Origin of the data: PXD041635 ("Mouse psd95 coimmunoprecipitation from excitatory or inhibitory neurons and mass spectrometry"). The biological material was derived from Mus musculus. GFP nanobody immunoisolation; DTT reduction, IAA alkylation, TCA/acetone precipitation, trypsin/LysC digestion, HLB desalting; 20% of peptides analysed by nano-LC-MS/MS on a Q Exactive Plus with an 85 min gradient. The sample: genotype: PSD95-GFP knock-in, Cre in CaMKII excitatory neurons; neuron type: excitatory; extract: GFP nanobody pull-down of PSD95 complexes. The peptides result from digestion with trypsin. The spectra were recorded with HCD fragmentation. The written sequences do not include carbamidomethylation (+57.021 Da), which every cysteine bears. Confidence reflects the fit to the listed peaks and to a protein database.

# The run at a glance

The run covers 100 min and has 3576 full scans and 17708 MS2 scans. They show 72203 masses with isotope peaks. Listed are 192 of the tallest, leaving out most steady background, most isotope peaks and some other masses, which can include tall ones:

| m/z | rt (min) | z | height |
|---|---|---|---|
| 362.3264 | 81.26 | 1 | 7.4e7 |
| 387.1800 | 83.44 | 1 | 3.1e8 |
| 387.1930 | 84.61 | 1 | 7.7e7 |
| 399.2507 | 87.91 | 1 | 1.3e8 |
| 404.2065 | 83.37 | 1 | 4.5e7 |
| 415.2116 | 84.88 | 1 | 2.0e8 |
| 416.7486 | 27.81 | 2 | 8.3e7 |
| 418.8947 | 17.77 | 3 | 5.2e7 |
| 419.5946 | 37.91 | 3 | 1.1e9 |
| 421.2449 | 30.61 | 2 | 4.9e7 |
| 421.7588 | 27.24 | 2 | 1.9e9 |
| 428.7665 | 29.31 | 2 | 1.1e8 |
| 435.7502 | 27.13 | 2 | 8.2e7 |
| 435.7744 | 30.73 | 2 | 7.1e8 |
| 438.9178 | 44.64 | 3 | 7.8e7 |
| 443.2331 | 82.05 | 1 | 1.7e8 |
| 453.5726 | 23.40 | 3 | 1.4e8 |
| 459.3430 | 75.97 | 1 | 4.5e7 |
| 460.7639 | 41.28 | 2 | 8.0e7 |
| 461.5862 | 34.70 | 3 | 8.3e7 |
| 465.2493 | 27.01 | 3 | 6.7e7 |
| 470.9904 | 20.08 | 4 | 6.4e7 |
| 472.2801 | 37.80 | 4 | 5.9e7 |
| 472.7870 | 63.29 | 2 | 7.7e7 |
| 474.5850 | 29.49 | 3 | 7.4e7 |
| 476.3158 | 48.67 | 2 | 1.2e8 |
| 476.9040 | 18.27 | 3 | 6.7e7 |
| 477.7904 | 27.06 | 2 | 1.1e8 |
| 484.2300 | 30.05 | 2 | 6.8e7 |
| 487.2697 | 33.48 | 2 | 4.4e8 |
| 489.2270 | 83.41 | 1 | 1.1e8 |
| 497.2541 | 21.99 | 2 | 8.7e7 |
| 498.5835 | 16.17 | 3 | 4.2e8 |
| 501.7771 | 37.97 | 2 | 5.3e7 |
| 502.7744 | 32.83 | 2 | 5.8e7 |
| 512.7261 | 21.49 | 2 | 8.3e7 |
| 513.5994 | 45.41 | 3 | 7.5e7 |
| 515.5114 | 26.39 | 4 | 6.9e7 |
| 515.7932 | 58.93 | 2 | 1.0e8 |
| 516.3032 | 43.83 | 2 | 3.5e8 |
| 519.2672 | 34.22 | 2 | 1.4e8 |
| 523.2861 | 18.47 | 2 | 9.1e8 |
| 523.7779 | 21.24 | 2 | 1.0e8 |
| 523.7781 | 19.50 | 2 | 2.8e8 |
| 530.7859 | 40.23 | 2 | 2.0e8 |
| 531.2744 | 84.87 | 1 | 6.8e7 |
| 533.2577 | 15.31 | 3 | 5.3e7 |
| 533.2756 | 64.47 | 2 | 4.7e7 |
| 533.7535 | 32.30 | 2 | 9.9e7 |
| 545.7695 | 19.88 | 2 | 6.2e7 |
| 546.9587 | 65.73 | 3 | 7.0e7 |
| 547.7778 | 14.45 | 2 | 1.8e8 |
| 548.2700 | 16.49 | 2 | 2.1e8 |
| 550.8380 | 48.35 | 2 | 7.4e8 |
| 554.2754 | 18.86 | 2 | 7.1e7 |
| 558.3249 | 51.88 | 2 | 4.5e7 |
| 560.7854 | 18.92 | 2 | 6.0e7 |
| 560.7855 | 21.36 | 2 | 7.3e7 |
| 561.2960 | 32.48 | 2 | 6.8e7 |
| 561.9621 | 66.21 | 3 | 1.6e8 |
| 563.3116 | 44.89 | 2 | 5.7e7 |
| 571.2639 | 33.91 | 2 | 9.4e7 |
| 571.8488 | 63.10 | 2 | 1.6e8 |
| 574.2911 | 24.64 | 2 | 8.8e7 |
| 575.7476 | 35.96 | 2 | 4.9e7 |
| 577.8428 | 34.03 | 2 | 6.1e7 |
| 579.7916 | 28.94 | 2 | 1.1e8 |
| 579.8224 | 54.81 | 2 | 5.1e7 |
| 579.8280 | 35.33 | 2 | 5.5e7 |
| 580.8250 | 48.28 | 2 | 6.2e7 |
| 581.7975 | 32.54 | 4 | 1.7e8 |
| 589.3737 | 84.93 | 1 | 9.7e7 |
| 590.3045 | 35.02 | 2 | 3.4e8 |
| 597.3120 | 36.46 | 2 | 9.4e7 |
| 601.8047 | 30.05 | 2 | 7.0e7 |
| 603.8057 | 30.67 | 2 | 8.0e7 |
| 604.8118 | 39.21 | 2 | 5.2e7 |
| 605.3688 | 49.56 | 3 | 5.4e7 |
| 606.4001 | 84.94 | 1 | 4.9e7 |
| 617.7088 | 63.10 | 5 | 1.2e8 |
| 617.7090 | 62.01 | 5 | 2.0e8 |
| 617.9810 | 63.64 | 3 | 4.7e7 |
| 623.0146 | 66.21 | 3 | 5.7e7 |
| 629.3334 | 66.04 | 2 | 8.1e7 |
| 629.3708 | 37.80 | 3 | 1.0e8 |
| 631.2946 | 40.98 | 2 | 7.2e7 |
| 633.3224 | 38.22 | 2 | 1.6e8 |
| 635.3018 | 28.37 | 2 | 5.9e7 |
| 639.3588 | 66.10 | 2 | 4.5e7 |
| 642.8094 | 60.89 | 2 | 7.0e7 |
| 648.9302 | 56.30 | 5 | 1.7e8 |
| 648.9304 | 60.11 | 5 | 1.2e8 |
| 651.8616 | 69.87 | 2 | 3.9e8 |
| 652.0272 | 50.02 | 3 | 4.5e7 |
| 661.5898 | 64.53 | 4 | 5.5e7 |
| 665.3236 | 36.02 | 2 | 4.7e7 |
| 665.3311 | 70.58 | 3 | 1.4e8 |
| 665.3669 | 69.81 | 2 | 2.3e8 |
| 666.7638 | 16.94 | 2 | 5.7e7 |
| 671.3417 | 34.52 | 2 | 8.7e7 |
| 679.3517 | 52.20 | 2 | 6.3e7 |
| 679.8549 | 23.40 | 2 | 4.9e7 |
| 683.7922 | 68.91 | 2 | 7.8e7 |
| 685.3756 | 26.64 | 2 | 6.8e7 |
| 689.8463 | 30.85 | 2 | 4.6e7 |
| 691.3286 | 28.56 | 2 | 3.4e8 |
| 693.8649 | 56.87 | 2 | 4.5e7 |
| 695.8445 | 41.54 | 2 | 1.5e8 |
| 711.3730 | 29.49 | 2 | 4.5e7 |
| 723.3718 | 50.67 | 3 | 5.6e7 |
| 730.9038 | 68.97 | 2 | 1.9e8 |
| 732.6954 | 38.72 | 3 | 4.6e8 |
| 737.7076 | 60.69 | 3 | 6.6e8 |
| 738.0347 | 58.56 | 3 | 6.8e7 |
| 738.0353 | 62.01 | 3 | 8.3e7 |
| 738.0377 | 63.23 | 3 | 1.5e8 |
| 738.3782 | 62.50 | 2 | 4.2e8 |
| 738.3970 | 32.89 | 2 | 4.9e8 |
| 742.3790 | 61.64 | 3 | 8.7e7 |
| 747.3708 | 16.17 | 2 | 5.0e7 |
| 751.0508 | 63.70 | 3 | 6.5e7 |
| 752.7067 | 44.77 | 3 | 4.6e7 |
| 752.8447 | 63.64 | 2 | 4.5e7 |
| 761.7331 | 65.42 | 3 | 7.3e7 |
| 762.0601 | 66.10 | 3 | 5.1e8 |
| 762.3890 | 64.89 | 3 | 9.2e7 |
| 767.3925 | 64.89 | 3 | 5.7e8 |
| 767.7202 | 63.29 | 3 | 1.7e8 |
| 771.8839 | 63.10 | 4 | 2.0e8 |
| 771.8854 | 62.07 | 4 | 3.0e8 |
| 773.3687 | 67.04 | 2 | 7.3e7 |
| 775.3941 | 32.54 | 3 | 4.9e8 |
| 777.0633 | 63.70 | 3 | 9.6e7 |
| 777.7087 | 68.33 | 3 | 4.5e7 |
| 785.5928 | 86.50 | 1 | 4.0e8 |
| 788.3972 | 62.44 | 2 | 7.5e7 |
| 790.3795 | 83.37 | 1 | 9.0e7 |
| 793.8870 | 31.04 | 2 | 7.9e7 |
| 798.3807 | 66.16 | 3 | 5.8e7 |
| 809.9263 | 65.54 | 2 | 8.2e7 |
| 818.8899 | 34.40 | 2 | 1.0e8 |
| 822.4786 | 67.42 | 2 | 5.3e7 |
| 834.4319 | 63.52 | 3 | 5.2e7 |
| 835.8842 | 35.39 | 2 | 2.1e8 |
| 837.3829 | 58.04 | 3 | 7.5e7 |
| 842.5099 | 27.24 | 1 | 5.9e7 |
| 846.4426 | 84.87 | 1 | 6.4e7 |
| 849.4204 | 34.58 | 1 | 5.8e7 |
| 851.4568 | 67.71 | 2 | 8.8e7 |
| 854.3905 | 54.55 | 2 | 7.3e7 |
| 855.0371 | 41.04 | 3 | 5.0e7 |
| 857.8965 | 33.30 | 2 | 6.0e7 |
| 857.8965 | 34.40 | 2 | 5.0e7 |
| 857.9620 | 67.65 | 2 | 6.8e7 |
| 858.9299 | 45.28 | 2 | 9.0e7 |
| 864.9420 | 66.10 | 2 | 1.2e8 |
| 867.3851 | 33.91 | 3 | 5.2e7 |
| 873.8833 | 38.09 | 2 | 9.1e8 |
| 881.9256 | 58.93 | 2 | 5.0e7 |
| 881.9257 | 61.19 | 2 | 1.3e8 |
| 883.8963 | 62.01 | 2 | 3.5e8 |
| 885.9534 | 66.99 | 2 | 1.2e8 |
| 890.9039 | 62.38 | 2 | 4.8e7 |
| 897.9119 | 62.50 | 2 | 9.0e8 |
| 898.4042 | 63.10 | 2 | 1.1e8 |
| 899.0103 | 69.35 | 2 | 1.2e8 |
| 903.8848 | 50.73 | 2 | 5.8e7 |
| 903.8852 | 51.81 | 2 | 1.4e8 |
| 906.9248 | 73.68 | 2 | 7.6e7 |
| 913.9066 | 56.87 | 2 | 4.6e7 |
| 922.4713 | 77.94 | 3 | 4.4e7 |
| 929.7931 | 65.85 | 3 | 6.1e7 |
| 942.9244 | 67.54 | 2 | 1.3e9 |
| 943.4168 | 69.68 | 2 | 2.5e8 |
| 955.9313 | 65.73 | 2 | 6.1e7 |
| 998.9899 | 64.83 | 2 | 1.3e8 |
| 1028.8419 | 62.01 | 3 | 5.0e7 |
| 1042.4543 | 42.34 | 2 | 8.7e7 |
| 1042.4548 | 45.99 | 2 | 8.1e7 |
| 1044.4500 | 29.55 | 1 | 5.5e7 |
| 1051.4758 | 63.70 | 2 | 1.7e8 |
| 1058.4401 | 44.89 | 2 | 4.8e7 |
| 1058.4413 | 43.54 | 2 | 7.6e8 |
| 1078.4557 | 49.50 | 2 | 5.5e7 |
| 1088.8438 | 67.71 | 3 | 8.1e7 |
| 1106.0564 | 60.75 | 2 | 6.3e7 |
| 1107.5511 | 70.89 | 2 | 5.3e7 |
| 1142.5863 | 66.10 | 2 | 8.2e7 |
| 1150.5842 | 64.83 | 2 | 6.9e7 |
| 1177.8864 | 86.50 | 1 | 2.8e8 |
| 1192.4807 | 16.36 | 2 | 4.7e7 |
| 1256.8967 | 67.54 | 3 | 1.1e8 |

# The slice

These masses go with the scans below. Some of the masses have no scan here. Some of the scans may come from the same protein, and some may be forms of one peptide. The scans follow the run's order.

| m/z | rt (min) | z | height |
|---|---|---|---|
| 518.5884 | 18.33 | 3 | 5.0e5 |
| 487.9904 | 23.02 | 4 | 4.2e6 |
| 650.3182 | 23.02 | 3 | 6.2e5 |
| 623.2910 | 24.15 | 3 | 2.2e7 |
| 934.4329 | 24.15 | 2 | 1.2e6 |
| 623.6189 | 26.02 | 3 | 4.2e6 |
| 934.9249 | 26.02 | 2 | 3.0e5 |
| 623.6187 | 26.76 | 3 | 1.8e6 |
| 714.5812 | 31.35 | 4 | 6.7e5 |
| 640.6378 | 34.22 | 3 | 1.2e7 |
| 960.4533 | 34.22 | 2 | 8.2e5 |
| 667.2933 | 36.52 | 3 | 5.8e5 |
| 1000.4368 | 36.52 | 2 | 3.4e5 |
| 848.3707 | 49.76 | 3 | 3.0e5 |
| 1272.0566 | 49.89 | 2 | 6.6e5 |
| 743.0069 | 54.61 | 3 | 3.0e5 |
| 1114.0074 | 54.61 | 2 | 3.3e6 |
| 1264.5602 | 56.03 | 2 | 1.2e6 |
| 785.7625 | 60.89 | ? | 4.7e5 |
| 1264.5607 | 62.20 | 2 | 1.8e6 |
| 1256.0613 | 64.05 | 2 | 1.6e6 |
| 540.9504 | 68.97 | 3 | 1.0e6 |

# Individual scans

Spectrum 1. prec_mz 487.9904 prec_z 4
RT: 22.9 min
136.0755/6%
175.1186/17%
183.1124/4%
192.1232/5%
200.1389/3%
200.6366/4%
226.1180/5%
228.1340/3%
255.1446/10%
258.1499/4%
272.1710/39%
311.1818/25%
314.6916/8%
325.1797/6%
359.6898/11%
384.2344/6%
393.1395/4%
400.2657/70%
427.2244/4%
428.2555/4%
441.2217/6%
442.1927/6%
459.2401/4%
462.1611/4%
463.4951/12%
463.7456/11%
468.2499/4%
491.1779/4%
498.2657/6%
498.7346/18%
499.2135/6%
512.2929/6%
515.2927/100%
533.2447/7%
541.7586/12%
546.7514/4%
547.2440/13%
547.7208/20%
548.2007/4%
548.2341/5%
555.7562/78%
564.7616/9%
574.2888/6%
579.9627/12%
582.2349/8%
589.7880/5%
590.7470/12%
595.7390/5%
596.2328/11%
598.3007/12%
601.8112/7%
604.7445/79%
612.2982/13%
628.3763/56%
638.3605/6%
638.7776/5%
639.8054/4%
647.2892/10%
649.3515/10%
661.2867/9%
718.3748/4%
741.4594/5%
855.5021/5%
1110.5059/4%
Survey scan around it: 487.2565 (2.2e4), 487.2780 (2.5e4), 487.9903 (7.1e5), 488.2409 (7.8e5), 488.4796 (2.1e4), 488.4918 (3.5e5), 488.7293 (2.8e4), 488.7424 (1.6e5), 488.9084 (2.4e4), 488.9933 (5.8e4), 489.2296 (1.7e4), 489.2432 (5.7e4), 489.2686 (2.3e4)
Fragment matches: y(1) +R 175.1186, y(2) +P 272.1710, y(3) +K 400.2657, y(3) 2+ 200.6366, y(4) +D 515.2927, y(4) 2+ 258.1499, y(5) +L 628.3763, y(5) 2+ 314.6916, y(6) +I 741.4594, y(7) +N 855.5021, y(7) 2+ 428.2555, b(2) +IN 228.1340, b(3) +R 384.2344, b(4) +Q 512.2929, b(5) +H 649.3515, b(5) 2+ 325.1797, b(8) 2+ +S(ph)YD 547.7208, b(9) 2+ +N 604.7445, b(10) 2+ +I 661.2867, y(2)-NH3 255.1446, y(3)-NH3 2+ 192.1232, y(4)-NH3 498.2657, y(10)-H3PO4 2+ 601.8112, b(6)-H3PO4 718.3748, b(6)-H3PO4 2+ 359.6898, b(7)-H3PO4 2+ 441.2217, b(8)-H3PO4 2+ 498.7346, b(9)-H3PO4 1110.5059, b(9)-H3PO4 2+ 555.7562, b(9)-H2O 2+ 595.7390, b(9)-NH3 2+ 596.2328, b(10)-H3PO4 2+ 612.2982, a(2) 200.1389, prec-H3PO4 4+ 463.4951, internal-YDN 393.1395, immonium Y 136.0755, prec-H3PO4 4+ iso1 463.7456
Candidate peptides:
* INRQHS(ph)YDNILDKPR	confident
Source protein: Glutamate receptor ionotropic, NMDA 2A (Grin2a, P35436)

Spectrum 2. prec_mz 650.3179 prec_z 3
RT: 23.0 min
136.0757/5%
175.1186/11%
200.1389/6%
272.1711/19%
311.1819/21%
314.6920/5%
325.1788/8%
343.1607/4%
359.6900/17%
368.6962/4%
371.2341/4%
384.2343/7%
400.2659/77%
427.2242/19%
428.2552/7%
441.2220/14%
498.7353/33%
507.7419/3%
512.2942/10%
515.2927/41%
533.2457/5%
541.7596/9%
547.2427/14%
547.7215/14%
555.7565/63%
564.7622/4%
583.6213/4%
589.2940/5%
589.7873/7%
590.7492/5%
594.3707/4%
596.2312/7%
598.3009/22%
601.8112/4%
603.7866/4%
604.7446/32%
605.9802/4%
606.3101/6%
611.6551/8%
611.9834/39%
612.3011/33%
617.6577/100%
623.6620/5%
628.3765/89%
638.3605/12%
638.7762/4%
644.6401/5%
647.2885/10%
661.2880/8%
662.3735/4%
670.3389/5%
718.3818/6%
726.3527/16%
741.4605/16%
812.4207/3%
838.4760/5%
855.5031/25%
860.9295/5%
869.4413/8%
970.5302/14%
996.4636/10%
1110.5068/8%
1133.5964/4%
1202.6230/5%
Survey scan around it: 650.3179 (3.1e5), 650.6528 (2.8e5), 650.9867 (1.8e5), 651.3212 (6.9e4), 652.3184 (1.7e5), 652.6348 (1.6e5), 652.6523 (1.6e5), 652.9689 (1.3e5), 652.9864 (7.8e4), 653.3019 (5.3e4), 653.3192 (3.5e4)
The same neutral mass as scan 1, in a different charge state and at about the same time. Shared peaks include that scan's y(2), y(3), y(4), y(5), y(5) 2+, y(6), y(7) and y(7) 2+.
Fragment matches: y(1) +R 175.1186, y(2) +P 272.1711, y(3) +K 400.2659, y(4) +D 515.2927, y(5) +L 628.3765, y(5) 2+ 314.6920, y(6) +I 741.4605, y(6) 2+ 371.2341, y(7) +N 855.5031, y(7) 2+ 428.2552, y(8) +D 970.5302, y(9) +Y 1133.5964, b(3) +INR 384.2343, b(4) +Q 512.2942, b(5) 2+ +H 325.1788, b(8) 2+ +S(ph)YD 547.7215, b(9) 2+ +N 604.7446, b(10) 2+ +I 661.2880, y(7)-NH3 838.4760, y(10)-H3PO4 1202.6230, y(10)-H3PO4 2+ 601.8112, y(11)-H3PO4 2+ 670.3389, y(13)-H3PO4 2+ 812.4207, y(14)-H3PO4 2+ 869.4413, b(6)-H3PO4 2+ 359.6900, b(7)-H3PO4 2+ 441.2220, b(8)-H3PO4 996.4636, b(8)-H3PO4 2+ 498.7353, b(9)-H3PO4 1110.5068, b(9)-H3PO4 2+ 555.7565, b(9)-NH3 2+ 596.2312, b(10)-H3PO4 2+ 612.3011, b(12)-H3PO4 2+ 726.3527, a(2) 200.1389, prec-H3PO4 3+ 617.6577, prec-NH3 3+ 644.6401, internal-DNI 343.1607, immonium Y 136.0757
Candidate peptides:
* INRQHS(ph)YDNILDKPR	confident
Source protein: Glutamate receptor ionotropic, NMDA 2A (Grin2a, P35436)

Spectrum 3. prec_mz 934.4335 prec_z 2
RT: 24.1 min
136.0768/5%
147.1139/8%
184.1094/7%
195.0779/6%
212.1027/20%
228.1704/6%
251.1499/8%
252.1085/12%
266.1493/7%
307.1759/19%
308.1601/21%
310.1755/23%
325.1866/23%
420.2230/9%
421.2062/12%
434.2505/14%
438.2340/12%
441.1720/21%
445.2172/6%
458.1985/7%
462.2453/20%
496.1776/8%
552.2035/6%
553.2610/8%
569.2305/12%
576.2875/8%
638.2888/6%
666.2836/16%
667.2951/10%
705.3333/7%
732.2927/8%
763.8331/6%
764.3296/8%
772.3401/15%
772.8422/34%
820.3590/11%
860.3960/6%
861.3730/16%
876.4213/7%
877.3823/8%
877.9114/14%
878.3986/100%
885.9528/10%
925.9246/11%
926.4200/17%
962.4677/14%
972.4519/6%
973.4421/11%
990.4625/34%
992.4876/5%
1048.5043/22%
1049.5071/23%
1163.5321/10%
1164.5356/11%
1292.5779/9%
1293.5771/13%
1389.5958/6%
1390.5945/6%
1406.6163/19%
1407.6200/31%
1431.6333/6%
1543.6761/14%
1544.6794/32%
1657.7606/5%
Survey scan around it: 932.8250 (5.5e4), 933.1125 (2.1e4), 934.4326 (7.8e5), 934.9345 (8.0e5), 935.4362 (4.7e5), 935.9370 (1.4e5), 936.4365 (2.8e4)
Fragment matches: y(1) +K 147.1139, y(2) +Y 310.1755, y(3) +Q 438.2340, y(4) +D 553.2610, y(7) +PNN 878.3986, y(9) +GL 1048.5043, y(10) +D 1163.5321, y(11) +E 1292.5779, y(12) +N 1406.6163, y(13) +H 1543.6761, y(13) 2+ 772.3401, b(2) +NP 212.1027, b(3) +L 325.1866, b(4) +H 462.2453, b(5) +N 576.2875, b(6) +E 705.3333, b(7) +D 820.3590, b(8) +G 877.3823, b(9) +L 990.4625, b(15) 2+ 861.3730, y(3)-H2O 420.2230, y(3)-NH3 421.2062, y(7)-H2O 860.3960, y(12)-NH3 1389.5958, y(13)-NH3 2+ 763.8331, b(2)-NH3 195.0779, b(3)-H2O 307.1759, b(3)-NH3 308.1601, b(4)-NH3 445.2172, b(9)-H2O 972.4519, b(9)-NH3 973.4421, a(2) 184.1094, a(4) 434.2505, a(9) 962.4677, prec-NH3 2+ 925.9246, internal-LH 251.1499, internal-HN 252.1085, internal-PNND 441.1720, internal-HNED 496.1776, internal-PNNDQ 569.2305, internal-PNNDQY 732.2927, immonium Y 136.0768, y(13)-NH3 2+ iso1 764.3296, prec-NH3 2+ iso1 926.4200, y(9) iso1 1049.5071, y(10) iso1 1164.5356, y(11) iso1 1293.5771, y(12)-NH3 iso1 1390.5945, y(12) iso1 1407.6200
Candidate peptides:
* NPLHNEDGLPNNDQYK	confident
Source protein: Glutamate receptor ionotropic, NMDA 2A (Grin2a, P35436)

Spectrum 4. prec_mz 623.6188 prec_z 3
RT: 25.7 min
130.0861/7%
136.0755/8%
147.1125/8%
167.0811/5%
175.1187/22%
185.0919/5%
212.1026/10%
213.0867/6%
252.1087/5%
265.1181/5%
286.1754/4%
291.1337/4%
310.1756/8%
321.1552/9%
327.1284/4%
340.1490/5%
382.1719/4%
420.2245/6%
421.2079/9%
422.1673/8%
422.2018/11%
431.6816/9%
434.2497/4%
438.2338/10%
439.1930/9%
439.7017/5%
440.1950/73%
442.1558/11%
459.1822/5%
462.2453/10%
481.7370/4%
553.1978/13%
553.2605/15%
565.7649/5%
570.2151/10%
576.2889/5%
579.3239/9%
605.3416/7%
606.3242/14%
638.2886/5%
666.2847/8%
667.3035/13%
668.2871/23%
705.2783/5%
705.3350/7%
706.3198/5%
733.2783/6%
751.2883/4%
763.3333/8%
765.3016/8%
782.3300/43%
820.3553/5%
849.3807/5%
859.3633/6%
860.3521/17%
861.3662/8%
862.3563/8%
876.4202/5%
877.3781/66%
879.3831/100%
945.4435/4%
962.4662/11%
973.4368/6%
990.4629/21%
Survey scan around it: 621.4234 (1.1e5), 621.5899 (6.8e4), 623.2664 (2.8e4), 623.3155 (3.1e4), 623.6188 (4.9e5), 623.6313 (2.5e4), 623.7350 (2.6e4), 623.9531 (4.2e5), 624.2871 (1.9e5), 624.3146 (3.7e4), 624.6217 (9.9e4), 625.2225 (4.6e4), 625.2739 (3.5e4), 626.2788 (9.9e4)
Compared with scan 3, this peptide measures about 0.98 Da heavier. Recurring here: scan 3's b(6), b(7), b(8), b(9), y(1), y(2), y(3) and y(4). Moved by the same mass: that scan's y(7) to 879.3831.
Fragment matches: y(1) +K 147.1125, y(2) +Y 310.1756, y(3) +Q 438.2338, y(4) +D 553.2605, y(5) +N(deam) 668.2871, y(6) +N 782.3300, y(7) +P 879.3831, y(7) 2+ 440.1950, b(2) +NP 212.1026, b(4) +LH 462.2453, b(5) +N 576.2889, b(6) +E 705.3350, b(7) +D 820.3553, b(8) +G 877.3781, b(8) 2+ 439.1930, b(9) +L 990.4629, y(1)-NH3 130.0861, y(3)-H2O 420.2245, y(3)-NH3 421.2079, y(6)-NH3 765.3016, y(7)-H2O 861.3662, y(7)-NH3 862.3563, y(7)-NH3 2+ 431.6816, b(8)-H2O 859.3633, b(8)-NH3 860.3521, b(9)-NH3 973.4368, a(4) 434.2497, a(8) 849.3807, a(9) 962.4662, internal-HN 252.1087, internal-PNN(deam) 327.1284, internal-PNN(deam)D 442.1558, internal-PNN(deam)DQ 570.2151, internal-PNN(deam)DQY 733.2783, immonium Y 136.0755
Candidate peptides:
* NPLHNEDGLPNN(deam)DQYK	likely
* NPLHNEDGLPN(deam)NDQYK	unlikely
The doubt is over which residue is modified.
Source protein: Glutamate receptor ionotropic, NMDA 2A (Grin2a, P35436)

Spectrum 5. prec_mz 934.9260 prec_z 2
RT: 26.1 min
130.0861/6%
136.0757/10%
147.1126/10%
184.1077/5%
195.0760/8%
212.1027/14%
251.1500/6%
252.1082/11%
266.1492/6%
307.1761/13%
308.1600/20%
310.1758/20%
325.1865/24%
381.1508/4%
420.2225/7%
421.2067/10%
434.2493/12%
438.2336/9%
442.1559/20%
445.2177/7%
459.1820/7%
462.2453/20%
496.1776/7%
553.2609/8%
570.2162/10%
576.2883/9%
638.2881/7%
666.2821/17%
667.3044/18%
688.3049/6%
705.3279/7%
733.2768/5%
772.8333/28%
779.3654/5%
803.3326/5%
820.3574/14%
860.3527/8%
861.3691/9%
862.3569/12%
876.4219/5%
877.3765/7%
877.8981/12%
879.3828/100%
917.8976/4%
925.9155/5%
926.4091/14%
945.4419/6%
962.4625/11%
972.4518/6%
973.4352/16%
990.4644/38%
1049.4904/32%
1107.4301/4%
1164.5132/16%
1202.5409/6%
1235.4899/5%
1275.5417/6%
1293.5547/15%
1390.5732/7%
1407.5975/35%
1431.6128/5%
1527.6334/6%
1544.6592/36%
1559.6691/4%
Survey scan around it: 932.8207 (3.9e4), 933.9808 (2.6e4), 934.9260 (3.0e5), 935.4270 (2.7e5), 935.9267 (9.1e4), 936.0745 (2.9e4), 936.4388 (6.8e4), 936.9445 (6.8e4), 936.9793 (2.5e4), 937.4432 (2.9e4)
Against scan 3, the neutral mass is about 0.99 Da heavier. The peaks in common include scan 3's b(6), b(7), b(8), b(9), y(1), y(2), y(3) and y(4). Shifted by that mass: that scan's y(7) to 879.3828, y(9) to 1049.4904, y(10) to 1164.5132, y(11) to 1293.5547, y(12) to 1407.5975.
Fragment matches: y(1) +K 147.1126, y(2) +Y 310.1758, y(3) +Q 438.2336, y(4) +D 553.2609, y(5) +N 667.3044, y(7) +PN(deam) 879.3828, y(9) +GL 1049.4904, y(10) +D 1164.5132, y(11) +E 1293.5547, y(12) +N 1407.5975, y(13) +H 1544.6592, y(13) 2+ 772.8333, y(15) 2+ +PL 877.8981, b(2) +NP 212.1027, b(3) +L 325.1865, b(4) +H 462.2453, b(5) +N 576.2883, b(6) +E 705.3279, b(7) +D 820.3574, b(8) +G 877.3765, b(9) +L 990.4644, b(11) +PN(deam) 1202.5409, b(13) +ND 1431.6128, b(14) +Q 1559.6691, y(1)-NH3 130.0861, y(3)-H2O 420.2225, y(3)-NH3 421.2067, y(7)-H2O 861.3691, y(7)-NH3 862.3569, y(11)-H2O 1275.5417, y(12)-NH3 1390.5732, y(13)-NH3 1527.6334, b(2)-NH3 195.0760, b(3)-H2O 307.1761, b(3)-NH3 308.1600, b(4)-NH3 445.2177, b(6)-NH3 688.3049, b(7)-NH3 803.3326, b(8)-NH3 860.3527, b(9)-H2O 972.4518, b(9)-NH3 973.4352, a(2) 184.1077, a(4) 434.2493, a(9) 962.4625, prec-H2O 2+ 925.9155, prec-NH3 2+ 926.4091, internal-LH 251.1500, internal-HN 252.1082, internal-HNE 381.1508, internal-PN(deam)ND 442.1559, internal-HNED 496.1776, internal-PN(deam)NDQ 570.2162, internal-PN(deam)NDQY 733.2768, immonium Y 136.0757
Candidate peptides:
* NPLHNEDGLPN(deam)NDQYK	probable
Source protein: Glutamate receptor ionotropic, NMDA 2A (Grin2a, P35436)

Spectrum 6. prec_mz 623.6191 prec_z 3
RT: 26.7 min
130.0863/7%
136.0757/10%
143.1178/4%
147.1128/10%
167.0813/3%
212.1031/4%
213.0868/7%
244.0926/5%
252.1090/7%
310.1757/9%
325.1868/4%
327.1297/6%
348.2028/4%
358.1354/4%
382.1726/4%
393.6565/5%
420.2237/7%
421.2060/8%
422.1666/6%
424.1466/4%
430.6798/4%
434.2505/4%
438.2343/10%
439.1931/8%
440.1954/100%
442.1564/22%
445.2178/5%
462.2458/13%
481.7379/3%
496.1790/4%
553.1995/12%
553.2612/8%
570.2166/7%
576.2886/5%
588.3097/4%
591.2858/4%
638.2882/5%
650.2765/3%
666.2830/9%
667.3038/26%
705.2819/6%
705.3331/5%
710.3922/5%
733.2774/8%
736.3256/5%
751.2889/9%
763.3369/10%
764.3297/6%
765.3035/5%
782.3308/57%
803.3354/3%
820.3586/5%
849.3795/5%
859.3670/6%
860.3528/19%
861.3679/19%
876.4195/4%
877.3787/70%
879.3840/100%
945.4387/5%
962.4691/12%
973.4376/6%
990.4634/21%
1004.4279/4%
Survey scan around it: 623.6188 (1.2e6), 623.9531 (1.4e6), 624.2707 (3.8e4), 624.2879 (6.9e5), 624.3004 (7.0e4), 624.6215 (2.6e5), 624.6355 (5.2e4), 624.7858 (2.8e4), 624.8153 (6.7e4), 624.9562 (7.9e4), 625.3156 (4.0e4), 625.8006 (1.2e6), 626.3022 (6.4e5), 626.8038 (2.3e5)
The same neutral mass as scan 5, at another charge. Shared peaks include scan 5's b(8), b(9), y(1), y(2), y(3), y(4), y(5) and y(7).
Fragment matches: y(1) +K 147.1128, y(2) +Y 310.1757, y(3) +Q 438.2343, y(4) +D 553.2612, y(5) +N 667.3038, y(6) +N(deam) 782.3308, y(7) +P 879.3840, y(7) 2+ 440.1954, b(2) +NP 212.1031, b(3) +L 325.1868, b(4) +H 462.2458, b(5) +N 576.2886, b(6) +E 705.3331, b(7) +D 820.3586, b(8) +G 877.3787, b(8) 2+ 439.1931, b(9) +L 990.4634, y(1)-NH3 130.0863, y(3)-H2O 420.2237, y(3)-NH3 421.2060, y(5)-NH3 650.2765, y(6)-NH3 765.3035, y(7)-H2O 861.3679, b(4)-NH3 445.2178, b(7)-NH3 803.3354, b(8)-H2O 859.3670, b(8)-NH3 860.3528, b(8)-NH3 2+ 430.6798, b(9)-NH3 973.4376, a(4) 434.2505, a(8) 849.3795, a(9) 962.4691, internal-PN(deam) 213.0868, internal-NE 244.0926, internal-HN 252.1090, internal-PN(deam)N 327.1297, internal-PLH 348.2028, internal-NDQ 358.1354, internal-PN(deam)ND 442.1564, internal-HNED 496.1790, internal-PN(deam)NDQ 570.2166, internal-PLHNE 591.2858, internal-PN(deam)NDQY 733.2774, immonium Y 136.0757
Candidate peptides:
* NPLHNEDGLPN(deam)NDQYK	confident
Source protein: Glutamate receptor ionotropic, NMDA 2A (Grin2a, P35436)

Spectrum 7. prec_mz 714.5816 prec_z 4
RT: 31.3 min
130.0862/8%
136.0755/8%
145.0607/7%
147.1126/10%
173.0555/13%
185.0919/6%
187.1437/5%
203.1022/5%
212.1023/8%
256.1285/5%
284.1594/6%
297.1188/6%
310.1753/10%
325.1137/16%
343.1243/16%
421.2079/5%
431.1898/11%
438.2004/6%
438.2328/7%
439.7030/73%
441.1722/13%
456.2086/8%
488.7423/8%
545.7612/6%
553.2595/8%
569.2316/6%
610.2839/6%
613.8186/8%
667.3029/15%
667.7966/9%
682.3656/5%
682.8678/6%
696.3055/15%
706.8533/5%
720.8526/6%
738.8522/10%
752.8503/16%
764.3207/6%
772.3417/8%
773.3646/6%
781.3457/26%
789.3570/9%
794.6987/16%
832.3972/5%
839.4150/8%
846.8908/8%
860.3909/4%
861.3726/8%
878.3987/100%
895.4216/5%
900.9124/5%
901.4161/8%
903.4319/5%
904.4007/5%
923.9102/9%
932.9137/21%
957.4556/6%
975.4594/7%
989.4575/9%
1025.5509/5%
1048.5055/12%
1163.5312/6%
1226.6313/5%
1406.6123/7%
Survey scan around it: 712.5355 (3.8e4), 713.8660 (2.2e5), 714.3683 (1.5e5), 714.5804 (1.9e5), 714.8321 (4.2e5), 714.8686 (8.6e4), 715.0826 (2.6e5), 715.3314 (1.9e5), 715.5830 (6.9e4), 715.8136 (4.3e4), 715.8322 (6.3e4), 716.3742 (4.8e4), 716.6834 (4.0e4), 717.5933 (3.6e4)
Relative to scan 3, this peptide measures about 987.44 Da heavier. Shared peaks include that scan's y(2), y(3), y(4), y(7), y(9), y(10), y(12) and y(13) 2+.
Fragment matches: y(1) +K 147.1126, y(2) +Y 310.1753, y(3) +Q 438.2328, y(4) +D 553.2595, y(5) +N 667.3029, y(6) +N 781.3457, y(7) +P 878.3987, y(7) 2+ 439.7030, y(9) +GL 1048.5055, y(10) +D 1163.5312, y(12) +NE 1406.6123, y(13) 2+ +H 772.3417, y(20) 3+ 794.6987, y(21) 3+ +L 832.3972, b(2) +GD 173.0555, b(15) 2+ 846.8908, b(16) 2+ +D 904.4007, b(17) 2+ +G 932.9137, b(18) 2+ +L 989.4575, y(1)-NH3 130.0862, y(3)-NH3 421.2079, y(6)-NH3 764.3207, y(7)-H2O 860.3909, y(7)-NH3 861.3726, y(7)-NH3 2+ 431.1898, b(4)-H2O 343.1243, b(5)-H2O 456.2086, b(14)-H2O 2+ 773.3646, b(17)-H2O 2+ 923.9102, a(2) 145.0607, internal-NP 212.1023, internal-PNND 441.1722, internal-PNNDQ 569.2316, immonium Y 136.0755
Candidate peptides:
* GDSTLPM(ox)NRNPLHNEDGLPNNDQYK	confident
Source protein: Glutamate receptor ionotropic, NMDA 2A (Grin2a, P35436)

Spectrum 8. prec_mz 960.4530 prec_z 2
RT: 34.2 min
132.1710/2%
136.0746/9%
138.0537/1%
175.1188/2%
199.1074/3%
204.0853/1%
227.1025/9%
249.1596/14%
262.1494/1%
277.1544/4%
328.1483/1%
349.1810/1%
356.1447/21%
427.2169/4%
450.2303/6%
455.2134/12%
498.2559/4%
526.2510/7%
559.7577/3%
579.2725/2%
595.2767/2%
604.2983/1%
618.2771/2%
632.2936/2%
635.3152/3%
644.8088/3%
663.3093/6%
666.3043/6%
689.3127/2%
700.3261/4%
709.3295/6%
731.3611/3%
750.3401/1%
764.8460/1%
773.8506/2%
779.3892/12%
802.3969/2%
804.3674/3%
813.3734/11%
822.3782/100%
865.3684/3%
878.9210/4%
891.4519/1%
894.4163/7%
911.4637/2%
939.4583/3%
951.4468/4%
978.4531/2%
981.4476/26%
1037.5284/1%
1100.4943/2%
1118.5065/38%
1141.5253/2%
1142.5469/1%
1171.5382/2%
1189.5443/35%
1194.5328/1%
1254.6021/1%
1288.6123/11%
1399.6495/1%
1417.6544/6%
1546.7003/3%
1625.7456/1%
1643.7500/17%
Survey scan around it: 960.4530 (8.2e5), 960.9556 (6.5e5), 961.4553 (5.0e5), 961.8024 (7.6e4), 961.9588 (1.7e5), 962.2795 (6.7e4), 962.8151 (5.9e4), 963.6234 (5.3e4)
Fragment matches: y(1) +R 175.1188, y(2) +S 262.1494, y(3) +S 349.1810, y(4) +T 450.2303, y(5) +E 579.2725, y(6) +S 666.3043, y(7) +I 779.3892, y(8) +D 894.4163, y(9) +S 981.4476, y(10) +H 1118.5065, y(10) 2+ 559.7577, y(11) +A 1189.5443, y(11) 2+ 595.2767, y(12) +V 1288.6123, y(12) 2+ 644.8088, y(13) +E 1417.6544, y(13) 2+ 709.3295, y(14) +E 1546.7003, y(14) 2+ 773.8506, y(15) +P 1643.7500, y(15) 2+ 822.3782, y(16) 2+ +L 878.9210, b(2) +YL 277.1544, b(5) +PEE 632.2936, b(6) +V 731.3611, b(7) +A 802.3969, b(8) +H 939.4583, b(10) +SD 1141.5253, b(11) +I 1254.6021, y(10)-H2O 1100.4943, y(11)-H2O 1171.5382, y(13)-H2O 1399.6495, y(13)-H2O 2+ 700.3261, y(14)-H2O 2+ 764.8460, y(15)-H2O 1625.7456, y(15)-H2O 2+ 813.3734, a(2) 249.1596, a(5) 604.2983, a(8) 911.4637, prec-H2O 2+ 951.4468, internal-PE-CO 199.1074, internal-PE 227.1025, internal-PEE 356.1447, internal-PEEV 455.2134, internal-PEEVA 526.2510, internal-PEEVAH 663.3093, immonium Y 136.0746
Candidate peptides:
* YLPEEVAHSDISETSSR	confident
Source protein: Glutamate receptor ionotropic, NMDA 2A (Grin2a, P35436)

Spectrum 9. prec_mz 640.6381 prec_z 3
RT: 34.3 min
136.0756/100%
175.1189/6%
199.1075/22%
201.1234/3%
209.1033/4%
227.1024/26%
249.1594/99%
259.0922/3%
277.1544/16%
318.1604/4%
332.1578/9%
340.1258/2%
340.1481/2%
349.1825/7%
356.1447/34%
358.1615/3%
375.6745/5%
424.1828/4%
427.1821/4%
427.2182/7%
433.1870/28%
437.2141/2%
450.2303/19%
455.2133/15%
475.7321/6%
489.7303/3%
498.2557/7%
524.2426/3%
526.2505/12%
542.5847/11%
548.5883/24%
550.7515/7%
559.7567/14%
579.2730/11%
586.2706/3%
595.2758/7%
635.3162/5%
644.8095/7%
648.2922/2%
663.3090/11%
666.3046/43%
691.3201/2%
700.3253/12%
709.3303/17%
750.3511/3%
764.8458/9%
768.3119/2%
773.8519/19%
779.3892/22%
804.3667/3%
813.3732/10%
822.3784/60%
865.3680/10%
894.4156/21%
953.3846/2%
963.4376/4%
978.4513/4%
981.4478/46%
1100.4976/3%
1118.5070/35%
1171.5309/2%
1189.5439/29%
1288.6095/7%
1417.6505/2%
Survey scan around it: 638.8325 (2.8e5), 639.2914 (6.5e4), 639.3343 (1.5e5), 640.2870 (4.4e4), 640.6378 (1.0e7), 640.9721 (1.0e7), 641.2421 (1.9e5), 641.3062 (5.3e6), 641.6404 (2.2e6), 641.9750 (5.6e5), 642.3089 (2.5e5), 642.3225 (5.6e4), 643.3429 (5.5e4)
The same neutral mass as scan 8, in a different charge state and at about the same time. Shared peaks include that scan's y(11), y(11) 2+, y(12), y(12) 2+, y(13), y(13) 2+, y(14) 2+ and y(15) 2+.
Fragment matches: y(1) +R 175.1189, y(3) +SS 349.1825, y(4) +T 450.2303, y(5) +E 579.2730, y(6) +S 666.3046, y(7) +I 779.3892, y(8) +D 894.4156, y(9) +S 981.4478, y(10) +H 1118.5070, y(10) 2+ 559.7567, y(11) +A 1189.5439, y(11) 2+ 595.2758, y(12) +V 1288.6095, y(12) 2+ 644.8095, y(13) +E 1417.6505, y(13) 2+ 709.3303, y(14) 2+ +E 773.8519, y(15) 2+ +P 822.3784, y(15) 3+ 548.5883, b(2) +YL 277.1544, y(3)-NH3 332.1578, y(6)-H2O 648.2922, y(9)-H2O 963.4376, y(10)-H2O 1100.4976, y(10)-H2O 2+ 550.7515, y(11)-H2O 1171.5309, y(11)-H2O 2+ 586.2706, y(13)-H2O 2+ 700.3253, y(14)-H2O 2+ 764.8458, y(15)-H2O 2+ 813.3732, a(2) 249.1594, internal-PE-CO 199.1075, internal-IS 201.1234, internal-AH 209.1033, internal-PE 227.1024, internal-EE 259.0922, internal-HSD 340.1258, internal-EEV-H2O 340.1481, internal-PEE 356.1447, internal-EEV 358.1615, internal-EVAH 437.2141, internal-PEEV 455.2133, internal-PEEVA 526.2505, internal-PEEVAH 663.3090, immonium Y 136.0756
Candidate peptides:
* YLPEEVAHSDISETSSR	confident
Source protein: Glutamate receptor ionotropic, NMDA 2A (Grin2a, P35436)

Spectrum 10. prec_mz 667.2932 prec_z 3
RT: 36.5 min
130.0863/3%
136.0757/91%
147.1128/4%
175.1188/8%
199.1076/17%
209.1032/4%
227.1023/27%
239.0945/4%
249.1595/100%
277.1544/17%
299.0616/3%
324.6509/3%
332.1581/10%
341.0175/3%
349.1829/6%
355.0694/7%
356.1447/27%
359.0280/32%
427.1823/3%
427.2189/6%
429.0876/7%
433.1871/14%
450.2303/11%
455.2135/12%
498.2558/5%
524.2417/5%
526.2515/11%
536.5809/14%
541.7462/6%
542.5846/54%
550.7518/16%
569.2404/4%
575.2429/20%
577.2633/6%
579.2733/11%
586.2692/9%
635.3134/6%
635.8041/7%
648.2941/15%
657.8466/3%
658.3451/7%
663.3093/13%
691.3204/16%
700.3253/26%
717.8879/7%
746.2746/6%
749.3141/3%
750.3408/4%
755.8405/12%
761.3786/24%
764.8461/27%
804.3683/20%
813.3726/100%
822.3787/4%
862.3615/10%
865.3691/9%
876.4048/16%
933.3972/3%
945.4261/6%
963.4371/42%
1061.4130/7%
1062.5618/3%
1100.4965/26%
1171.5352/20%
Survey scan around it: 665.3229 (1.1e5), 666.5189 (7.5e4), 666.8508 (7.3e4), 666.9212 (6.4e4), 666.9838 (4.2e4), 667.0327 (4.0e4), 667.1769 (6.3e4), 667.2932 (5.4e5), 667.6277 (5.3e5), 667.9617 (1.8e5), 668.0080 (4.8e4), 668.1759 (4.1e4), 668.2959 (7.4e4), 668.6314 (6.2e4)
Against scan 9, the neutral mass is about 79.97 Da heavier. Shared peaks include that scan's b(2), y(1), y(3), y(4) and y(5). Shifted by that mass, divided by the ion's charge: scan 9's y(6) to 746.2746, y(9) to 1061.4130, y(13) 2+ to 749.3141, y(15) 2+ to 862.3615, y(15) 3+ to 575.2429.
Fragment matches: y(1) +R 175.1188, y(3) +SS 349.1829, y(4) +T 450.2303, y(5) +E 579.2733, y(6) +S(ph) 746.2746, y(9) +SDI 1061.4130, y(13) 2+ 749.3141, y(15) 2+ +PE 862.3615, y(15) 3+ 575.2429, b(2) +YL 277.1544, y(3)-NH3 332.1581, y(6)-H3PO4 648.2941, y(6)-H3PO4 2+ 324.6509, y(7)-H3PO4 761.3786, y(8)-H3PO4 876.4048, y(9)-H3PO4 963.4371, y(10)-H3PO4 1100.4965, y(10)-H3PO4 2+ 550.7518, y(11)-H3PO4 1171.5352, y(11)-H3PO4 2+ 586.2692, y(12)-H3PO4 2+ 635.8041, y(13)-H3PO4 2+ 700.3253, y(14)-H3PO4 2+ 764.8461, y(15)-H3PO4 2+ 813.3726, a(2) 249.1595, internal-PE-CO 199.1076, internal-AH 209.1032, internal-PE 227.1023, internal-PEE 356.1447, internal-PEEV 455.2135, internal-PEEVA 526.2515, internal-PEEVAH 663.3093, immonium Y 136.0757
Candidate peptides:
* YLPEEVAHSDIS(ph)ETSSR	confident
Source protein: Glutamate receptor ionotropic, NMDA 2A (Grin2a, P35436)

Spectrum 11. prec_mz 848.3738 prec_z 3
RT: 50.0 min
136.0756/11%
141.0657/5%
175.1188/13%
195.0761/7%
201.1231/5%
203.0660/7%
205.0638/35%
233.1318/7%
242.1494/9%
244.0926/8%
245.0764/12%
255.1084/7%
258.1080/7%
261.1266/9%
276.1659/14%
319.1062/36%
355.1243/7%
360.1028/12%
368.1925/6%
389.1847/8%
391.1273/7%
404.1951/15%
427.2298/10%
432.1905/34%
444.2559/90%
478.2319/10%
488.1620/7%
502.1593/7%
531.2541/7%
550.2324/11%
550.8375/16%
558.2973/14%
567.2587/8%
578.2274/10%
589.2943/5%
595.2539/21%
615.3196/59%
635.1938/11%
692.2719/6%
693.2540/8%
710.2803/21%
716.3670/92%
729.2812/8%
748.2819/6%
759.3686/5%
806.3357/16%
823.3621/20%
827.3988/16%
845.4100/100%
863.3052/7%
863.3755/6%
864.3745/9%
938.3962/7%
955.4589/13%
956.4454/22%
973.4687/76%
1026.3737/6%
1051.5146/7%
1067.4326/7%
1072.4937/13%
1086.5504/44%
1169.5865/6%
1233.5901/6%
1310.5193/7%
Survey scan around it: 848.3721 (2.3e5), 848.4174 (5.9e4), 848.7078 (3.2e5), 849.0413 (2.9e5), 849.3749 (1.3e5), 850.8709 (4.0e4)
Fragment matches: y(1) +R 175.1188, y(2) +T 276.1659, y(4) +PA 444.2559, y(5) +N 558.2973, y(6) +G 615.3196, y(7) +T 716.3670, y(8) +E 845.4100, y(9) +Q 973.4687, y(10) +L 1086.5504, y(11) +M(ox) 1233.5901, b(2) +M(ox)G 205.0638, b(3) +N 319.1062, b(4) +L 432.1905, b(5) +Y 595.2539, b(6) +D 710.2803, b(7) +I 823.3621, b(8) +D 938.3962, b(9) +E 1067.4326, b(11) +DQ 1310.5193, y(4)-NH3 427.2298, y(8)-H2O 827.3988, y(9)-H2O 955.4589, y(9)-NH3 956.4454, y(9)-H2O 2+ 478.2319, y(11)-CH4SO 1169.5865, b(2)-CH4SO 141.0657, b(3)-CH4SO 255.1084, b(4)-CH4SO 368.1925, b(5)-CH4SO 531.2541, b(5)-NH3 578.2274, b(6)-H2O 692.2719, b(6)-NH3 693.2540, b(7)-CH4SO 759.3686, b(7)-NH3 806.3357, a(4) 404.1951, a(5) 567.2587, internal-M(ox)L-CO 233.1318, internal-LQ 242.1494, internal-DQ 244.0926, internal-DE 245.0764, internal-QE 258.1080, internal-M(ox)L 261.1266, internal-DED 360.1028, internal-QM(ox)L 389.1847, internal-DQM(ox) 391.1273, internal-DEDQ 488.1620, immonium Y 136.0756
Candidate peptides:
* M(ox)GNLYDIDEDQM(ox)LQETGNPATR	confident
Source protein: Glutamate receptor ionotropic, NMDA 2A (Grin2a, P35436)

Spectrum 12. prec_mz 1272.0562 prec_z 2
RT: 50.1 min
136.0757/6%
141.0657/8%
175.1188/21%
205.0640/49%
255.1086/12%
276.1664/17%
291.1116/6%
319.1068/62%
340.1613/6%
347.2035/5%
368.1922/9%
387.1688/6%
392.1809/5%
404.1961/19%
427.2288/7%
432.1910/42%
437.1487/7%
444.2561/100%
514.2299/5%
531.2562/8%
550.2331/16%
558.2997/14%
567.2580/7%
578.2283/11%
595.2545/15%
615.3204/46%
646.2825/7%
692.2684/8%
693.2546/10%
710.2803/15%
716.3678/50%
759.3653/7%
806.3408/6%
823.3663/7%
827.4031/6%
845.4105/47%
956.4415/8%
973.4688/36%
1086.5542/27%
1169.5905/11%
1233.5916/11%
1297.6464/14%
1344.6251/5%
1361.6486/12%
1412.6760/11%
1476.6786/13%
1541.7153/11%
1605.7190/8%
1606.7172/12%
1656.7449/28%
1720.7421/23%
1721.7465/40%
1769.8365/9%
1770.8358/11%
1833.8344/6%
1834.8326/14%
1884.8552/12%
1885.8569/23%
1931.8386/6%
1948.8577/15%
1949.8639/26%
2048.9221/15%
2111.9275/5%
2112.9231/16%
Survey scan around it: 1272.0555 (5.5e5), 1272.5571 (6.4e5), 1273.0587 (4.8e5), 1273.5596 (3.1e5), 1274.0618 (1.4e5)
Same neutral mass as scan 11, at another charge and at about the same time. The peaks in common include scan 11's y(4), y(5), y(6), y(7), y(8), y(9), y(10) and y(11).
Fragment matches: y(1) +R 175.1188, y(2) +T 276.1664, y(3) +A 347.2035, y(4) +P 444.2561, y(5) +N 558.2997, y(6) +G 615.3204, y(7) +T 716.3678, y(8) +E 845.4105, y(9) +Q 973.4688, y(10) +L 1086.5542, y(11) +M(ox) 1233.5916, y(12) +Q 1361.6486, y(13) +D 1476.6786, y(14) +E 1605.7190, y(15) +D 1720.7421, y(16) +I 1833.8344, y(17) +D 1948.8577, y(18) +Y 2111.9275, b(2) +M(ox)G 205.0640, b(3) +N 319.1068, b(4) +L 432.1910, b(5) +Y 595.2545, b(6) +D 710.2803, b(7) +I 823.3663, y(4)-NH3 427.2288, y(8)-H2O 827.4031, y(9)-NH3 956.4415, y(11)-CH4SO 1169.5905, y(12)-CH4SO 1297.6464, y(12)-NH3 1344.6251, y(13)-CH4SO 1412.6760, y(14)-CH4SO 1541.7153, y(15)-CH4SO 1656.7449, y(16)-CH4SO 1769.8365, y(17)-CH4SO 1884.8552, y(17)-NH3 1931.8386, b(2)-CH4SO 141.0657, b(3)-CH4SO 255.1086, b(4)-CH4SO 368.1922, b(5)-CH4SO 531.2562, b(5)-NH3 578.2283, b(6)-CH4SO 646.2825, b(6)-H2O 692.2684, b(6)-NH3 693.2546, b(7)-CH4SO 759.3653, b(7)-NH3 806.3408, a(3) 291.1116, a(4) 404.1961, a(5) 567.2580, internal-GNPA 340.1613, internal-LYD 392.1809, immonium Y 136.0757, y(14) iso1 1606.7172, y(15) iso1 1721.7465, y(16)-CH4SO iso1 1770.8358, y(17)-CH4SO iso1 1885.8569, y(17) iso1 1949.8639
Candidate peptides:
* M(ox)GNLYDIDEDQM(ox)LQETGNPATR	confident
Source protein: Glutamate receptor ionotropic, NMDA 2A (Grin2a, P35436)

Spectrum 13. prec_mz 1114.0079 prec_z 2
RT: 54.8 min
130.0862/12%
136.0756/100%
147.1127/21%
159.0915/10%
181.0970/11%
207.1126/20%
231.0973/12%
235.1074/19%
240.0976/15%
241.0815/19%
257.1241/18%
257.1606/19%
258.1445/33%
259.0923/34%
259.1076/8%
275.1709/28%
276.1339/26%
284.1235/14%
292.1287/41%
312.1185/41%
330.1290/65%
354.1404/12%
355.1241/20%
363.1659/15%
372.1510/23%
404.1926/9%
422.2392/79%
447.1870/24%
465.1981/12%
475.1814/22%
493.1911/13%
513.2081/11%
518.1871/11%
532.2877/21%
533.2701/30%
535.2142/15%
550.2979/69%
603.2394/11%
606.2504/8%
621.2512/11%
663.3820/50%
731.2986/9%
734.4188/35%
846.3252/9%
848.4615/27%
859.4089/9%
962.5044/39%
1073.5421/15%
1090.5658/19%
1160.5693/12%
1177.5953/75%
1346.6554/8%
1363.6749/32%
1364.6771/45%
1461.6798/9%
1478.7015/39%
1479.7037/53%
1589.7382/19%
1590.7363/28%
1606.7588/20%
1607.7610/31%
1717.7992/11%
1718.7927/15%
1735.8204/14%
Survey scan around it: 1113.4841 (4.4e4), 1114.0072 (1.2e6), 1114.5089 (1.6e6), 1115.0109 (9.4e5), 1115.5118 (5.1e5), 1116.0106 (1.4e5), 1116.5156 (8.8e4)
Fragment matches: y(1) +K 147.1127, y(2) +Q 275.1709, y(3) +F 422.2392, y(4) +Q 550.2979, y(5) +L 663.3820, y(6) +A 734.4188, y(7) +N 848.4615, y(8) +N 962.5044, y(9) +Q 1090.5658, y(10) +S 1177.5953, y(11) +W 1363.6749, y(12) +D 1478.7015, y(13) +Q 1606.7588, b(2) +EE 259.0923, b(3) +A 330.1290, b(4) +Y 493.1911, b(5) +Q 621.2512, y(1)-NH3 130.0862, y(2)-H2O 257.1606, y(2)-NH3 258.1445, y(4)-H2O 532.2877, y(4)-NH3 533.2701, y(9)-NH3 1073.5421, y(10)-NH3 1160.5693, y(11)-NH3 1346.6554, y(12)-NH3 1461.6798, y(13)-NH3 1589.7382, y(14)-NH3 1717.7992, b(2)-H2O 241.0815, b(3)-H2O 312.1185, b(4)-H2O 475.1814, b(5)-H2O 603.2394, b(6)-H2O 731.2986, b(7)-H2O 846.3252, a(2) 231.0973, a(4) 465.1981, internal-AY-CO 207.1126, internal-AY 235.1074, internal-QQ 257.1241, internal-QF 276.1339, internal-YQ 292.1287, internal-AYQ 363.1659, internal-QQD 372.1510, internal-QFQ 404.1926, internal-YQQD 535.2142, immonium Y 136.0756, immonium W 159.0915, y(11) iso1 1364.6771, y(12) iso1 1479.7037, y(13)-NH3 iso1 1590.7363, y(13) iso1 1607.7610, y(14)-NH3 iso1 1718.7927
Candidate peptides:
* EEAYQQDWSQNNALQFQK	confident
Source protein: Glutamate receptor ionotropic, NMDA 2A (Grin2a, P35436)

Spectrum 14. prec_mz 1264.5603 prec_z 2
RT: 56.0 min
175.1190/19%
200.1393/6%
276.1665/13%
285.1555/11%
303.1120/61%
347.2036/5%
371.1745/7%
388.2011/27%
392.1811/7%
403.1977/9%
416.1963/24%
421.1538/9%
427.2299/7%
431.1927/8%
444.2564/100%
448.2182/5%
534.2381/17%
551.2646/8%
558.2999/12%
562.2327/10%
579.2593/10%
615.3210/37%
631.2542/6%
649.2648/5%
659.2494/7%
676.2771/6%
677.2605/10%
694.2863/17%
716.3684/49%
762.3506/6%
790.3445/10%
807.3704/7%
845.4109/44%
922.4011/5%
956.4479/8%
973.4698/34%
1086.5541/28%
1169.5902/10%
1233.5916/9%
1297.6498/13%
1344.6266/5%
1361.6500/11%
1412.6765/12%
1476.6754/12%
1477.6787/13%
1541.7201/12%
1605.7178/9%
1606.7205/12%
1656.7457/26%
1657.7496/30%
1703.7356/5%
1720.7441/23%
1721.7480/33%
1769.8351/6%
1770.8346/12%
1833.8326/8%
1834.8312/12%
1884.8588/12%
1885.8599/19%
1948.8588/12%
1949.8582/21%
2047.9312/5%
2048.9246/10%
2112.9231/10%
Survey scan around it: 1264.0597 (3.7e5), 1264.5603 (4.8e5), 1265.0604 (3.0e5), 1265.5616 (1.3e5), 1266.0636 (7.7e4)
Fragment matches: y(1) +R 175.1190, y(2) +T 276.1665, y(3) +A 347.2036, y(4) +P 444.2564, y(5) +N 558.2999, y(6) +G 615.3210, y(7) +T 716.3684, y(8) +E 845.4109, y(9) +Q 973.4698, y(10) +L 1086.5541, y(11) +M(ox) 1233.5916, y(12) +Q 1361.6500, y(13) +D 1476.6754, y(14) +E 1605.7178, y(15) +D 1720.7441, y(16) +I 1833.8326, y(17) +D 1948.8588, b(3) +MGN 303.1120, b(4) +L 416.1963, b(5) +Y 579.2593, b(6) +D 694.2863, b(7) +I 807.3704, b(8) +D 922.4011, y(4)-NH3 427.2299, y(9)-NH3 956.4479, y(11)-CH4SO 1169.5902, y(12)-CH4SO 1297.6498, y(12)-NH3 1344.6266, y(13)-CH4SO 1412.6765, y(14)-CH4SO 1541.7201, y(15)-CH4SO 1656.7457, y(16)-CH4SO 1769.8351, y(17)-CH4SO 1884.8588, y(18)-CH4SO 2047.9312, b(5)-NH3 562.2327, b(6)-H2O 676.2771, b(6)-NH3 677.2605, b(7)-NH3 790.3445, a(4) 388.2011, a(5) 551.2646, internal-GNL 285.1555, internal-LYD 392.1811, internal-GNLY 448.2182, y(13) iso1 1477.6787, y(14) iso1 1606.7205, y(15)-CH4SO iso1 1657.7496, y(15) iso1 1721.7480, y(16)-CH4SO iso1 1770.8346, y(16) iso1 1834.8312, y(17)-CH4SO iso1 1885.8599, y(17) iso1 1949.8582, y(18)-CH4SO iso1 2048.9246
Candidate peptides:
* MGNLYDIDEDQM(ox)LQETGNPATR picked at isotope +1	confident
Source protein: Glutamate receptor ionotropic, NMDA 2A (Grin2a, P35436)

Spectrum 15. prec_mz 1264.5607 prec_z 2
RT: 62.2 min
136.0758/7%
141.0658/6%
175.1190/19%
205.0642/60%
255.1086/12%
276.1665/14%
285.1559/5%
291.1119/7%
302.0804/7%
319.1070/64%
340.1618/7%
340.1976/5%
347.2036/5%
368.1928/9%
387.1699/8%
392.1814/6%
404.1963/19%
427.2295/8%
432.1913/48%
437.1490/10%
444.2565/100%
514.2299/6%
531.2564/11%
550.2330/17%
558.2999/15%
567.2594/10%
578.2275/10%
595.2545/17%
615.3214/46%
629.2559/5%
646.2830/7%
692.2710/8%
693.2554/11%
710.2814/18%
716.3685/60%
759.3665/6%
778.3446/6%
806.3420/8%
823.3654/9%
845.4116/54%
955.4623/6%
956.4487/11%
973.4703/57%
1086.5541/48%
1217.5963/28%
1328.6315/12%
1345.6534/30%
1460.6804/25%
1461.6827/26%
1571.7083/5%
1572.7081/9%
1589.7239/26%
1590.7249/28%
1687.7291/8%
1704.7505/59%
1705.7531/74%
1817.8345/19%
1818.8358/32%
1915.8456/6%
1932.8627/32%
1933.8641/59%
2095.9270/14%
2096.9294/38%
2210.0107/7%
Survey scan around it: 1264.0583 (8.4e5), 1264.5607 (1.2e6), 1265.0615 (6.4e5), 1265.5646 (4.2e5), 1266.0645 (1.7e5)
Fragment matches: y(1) +R 175.1190, y(2) +T 276.1665, y(3) +A 347.2036, y(4) +P 444.2565, y(5) +N 558.2999, y(6) +G 615.3214, y(7) +T 716.3685, y(8) +E 845.4116, y(9) +Q 973.4703, y(10) +L 1086.5541, y(11) +M 1217.5963, y(12) +Q 1345.6534, y(13) +D 1460.6804, y(14) +E 1589.7239, y(15) +D 1704.7505, y(16) +I 1817.8345, y(17) +D 1932.8627, y(18) +Y 2095.9270, b(2) +M(ox)G 205.0642, b(3) +N 319.1070, b(4) +L 432.1913, b(5) +Y 595.2545, b(6) +D 710.2814, b(7) +I 823.3654, y(4)-NH3 427.2295, y(9)-H2O 955.4623, y(9)-NH3 956.4487, y(12)-NH3 1328.6315, y(14)-H2O 1571.7083, y(14)-NH3 1572.7081, y(15)-NH3 1687.7291, y(17)-NH3 1915.8456, b(2)-CH4SO 141.0658, b(3)-CH4SO 255.1086, b(3)-NH3 302.0804, b(4)-CH4SO 368.1928, b(5)-CH4SO 531.2564, b(5)-NH3 578.2275, b(6)-CH4SO 646.2830, b(6)-H2O 692.2710, b(6)-NH3 693.2554, b(7)-CH4SO 759.3665, b(7)-NH3 806.3420, a(3) 291.1119, a(4) 404.1963, a(5) 567.2594, internal-GNL 285.1559, internal-GNPA 340.1618, internal-LYD 392.1814, immonium Y 136.0758, y(13) iso1 1461.6827, y(14) iso1 1590.7249, y(15) iso1 1705.7531, y(16) iso1 1818.8358, y(17) iso1 1933.8641, y(18) iso1 2096.9294
Candidate peptides:
* M(ox)GNLYDIDEDQMLQETGNPATR picked at isotope +1	confident
Source protein: Glutamate receptor ionotropic, NMDA 2A (Grin2a, P35436)

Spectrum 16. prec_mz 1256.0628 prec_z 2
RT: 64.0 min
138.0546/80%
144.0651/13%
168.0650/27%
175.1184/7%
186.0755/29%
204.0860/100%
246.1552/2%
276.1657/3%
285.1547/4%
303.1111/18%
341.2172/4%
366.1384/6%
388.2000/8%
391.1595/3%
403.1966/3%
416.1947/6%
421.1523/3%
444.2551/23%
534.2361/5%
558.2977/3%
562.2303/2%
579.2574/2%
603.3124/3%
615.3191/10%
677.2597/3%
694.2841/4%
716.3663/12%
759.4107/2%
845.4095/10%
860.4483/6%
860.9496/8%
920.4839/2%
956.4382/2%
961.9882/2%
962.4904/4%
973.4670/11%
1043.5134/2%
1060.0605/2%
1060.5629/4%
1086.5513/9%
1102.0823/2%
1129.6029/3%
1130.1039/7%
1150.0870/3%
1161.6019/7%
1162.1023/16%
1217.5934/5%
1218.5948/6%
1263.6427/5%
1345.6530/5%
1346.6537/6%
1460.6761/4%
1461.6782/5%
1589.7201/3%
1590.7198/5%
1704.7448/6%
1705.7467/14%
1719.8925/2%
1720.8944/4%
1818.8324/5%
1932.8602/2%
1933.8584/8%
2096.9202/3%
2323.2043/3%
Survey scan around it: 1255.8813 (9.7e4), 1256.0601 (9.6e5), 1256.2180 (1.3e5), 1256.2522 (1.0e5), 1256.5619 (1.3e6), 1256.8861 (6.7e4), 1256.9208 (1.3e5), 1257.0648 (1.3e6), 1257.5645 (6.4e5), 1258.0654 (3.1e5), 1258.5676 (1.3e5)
Relative to scan 12, this peptide measures about 31.99 Da lighter. Recurring here: scan 12's y(2), y(4), y(5), y(6), y(7), y(8), y(9) and y(10).
Fragment matches: y(1) +R 175.1184, y(2) +T 276.1657, y(4) +PA 444.2551, y(5) +N 558.2977, y(6) +G 615.3191, y(7) +T 716.3663, y(8) +E 845.4095, y(9) +Q 973.4670, y(10) +L 1086.5513, y(11) +M 1217.5934, y(12) +Q 1345.6530, y(13) +D 1460.6761, y(14) +E 1589.7201, y(15) +D 1704.7448, y(17) +DI 1932.8602, b(3) +MGN 303.1111, b(4) +L 416.1947, b(5) +Y 579.2574, b(6) +D 694.2841, y(9)-NH3 956.4382, b(5)-NH3 562.2303, b(6)-NH3 677.2597, a(4) 388.2000, internal-GNL 285.1547, y(11) iso1 1218.5948, y(12) iso1 1346.6537, y(13) iso1 1461.6782
Candidate peptides:
* MGNLYDIDEDQMLQETGNPATR	confident
Source protein: Glutamate receptor ionotropic, NMDA 2A (Grin2a, P35436)

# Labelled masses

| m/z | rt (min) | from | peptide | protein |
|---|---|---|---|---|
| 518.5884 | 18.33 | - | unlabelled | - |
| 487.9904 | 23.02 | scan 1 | INRQHS(ph)YDNILDKPR | Grin2a |
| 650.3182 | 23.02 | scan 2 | INRQHS(ph)YDNILDKPR | Grin2a |
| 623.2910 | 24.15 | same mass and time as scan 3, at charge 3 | NPLHNEDGLPNNDQYK | Grin2a |
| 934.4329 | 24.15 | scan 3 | NPLHNEDGLPNNDQYK | Grin2a |
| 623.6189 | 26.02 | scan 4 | NPLHNEDGLPNN(deam)DQYK (site uncertain) | Grin2a |
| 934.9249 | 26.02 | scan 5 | NPLHNEDGLPN(deam)NDQYK | Grin2a |
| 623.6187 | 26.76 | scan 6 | NPLHNEDGLPN(deam)NDQYK | Grin2a |
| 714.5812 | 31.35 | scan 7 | GDSTLPM(ox)NRNPLHNEDGLPNNDQYK | Grin2a |
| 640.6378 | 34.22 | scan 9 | YLPEEVAHSDISETSSR | Grin2a |
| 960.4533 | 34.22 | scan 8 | YLPEEVAHSDISETSSR | Grin2a |
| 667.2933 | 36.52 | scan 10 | YLPEEVAHSDIS(ph)ETSSR | Grin2a |
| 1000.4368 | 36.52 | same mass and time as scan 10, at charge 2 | YLPEEVAHSDIS(ph)ETSSR | Grin2a |
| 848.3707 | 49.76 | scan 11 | M(ox)GNLYDIDEDQM(ox)LQETGNPATR | Grin2a |
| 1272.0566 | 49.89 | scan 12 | M(ox)GNLYDIDEDQM(ox)LQETGNPATR | Grin2a |
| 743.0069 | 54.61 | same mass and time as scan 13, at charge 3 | EEAYQQDWSQNNALQFQK | Grin2a |
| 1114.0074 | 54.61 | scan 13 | EEAYQQDWSQNNALQFQK | Grin2a |
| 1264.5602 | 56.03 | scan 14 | MGNLYDIDEDQM(ox)LQETGNPATR picked at isotope +1 | Grin2a |
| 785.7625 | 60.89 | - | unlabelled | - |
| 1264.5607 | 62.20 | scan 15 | M(ox)GNLYDIDEDQMLQETGNPATR picked at isotope +1 | Grin2a |
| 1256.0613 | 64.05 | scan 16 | MGNLYDIDEDQMLQETGNPATR | Grin2a |
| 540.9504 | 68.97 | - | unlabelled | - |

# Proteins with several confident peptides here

- Scans 1, 2, 3, 4, 5, 6, 7, 8, 9, 10, 11, 12, 13, 14, 15 and 16: 6 peptides of Glutamate receptor ionotropic, NMDA 2A (Grin2a, P35436). These scans cover residues 1051-1067, 1161-1185, 1242-1281 and 1286-1300 of its 1464 residues.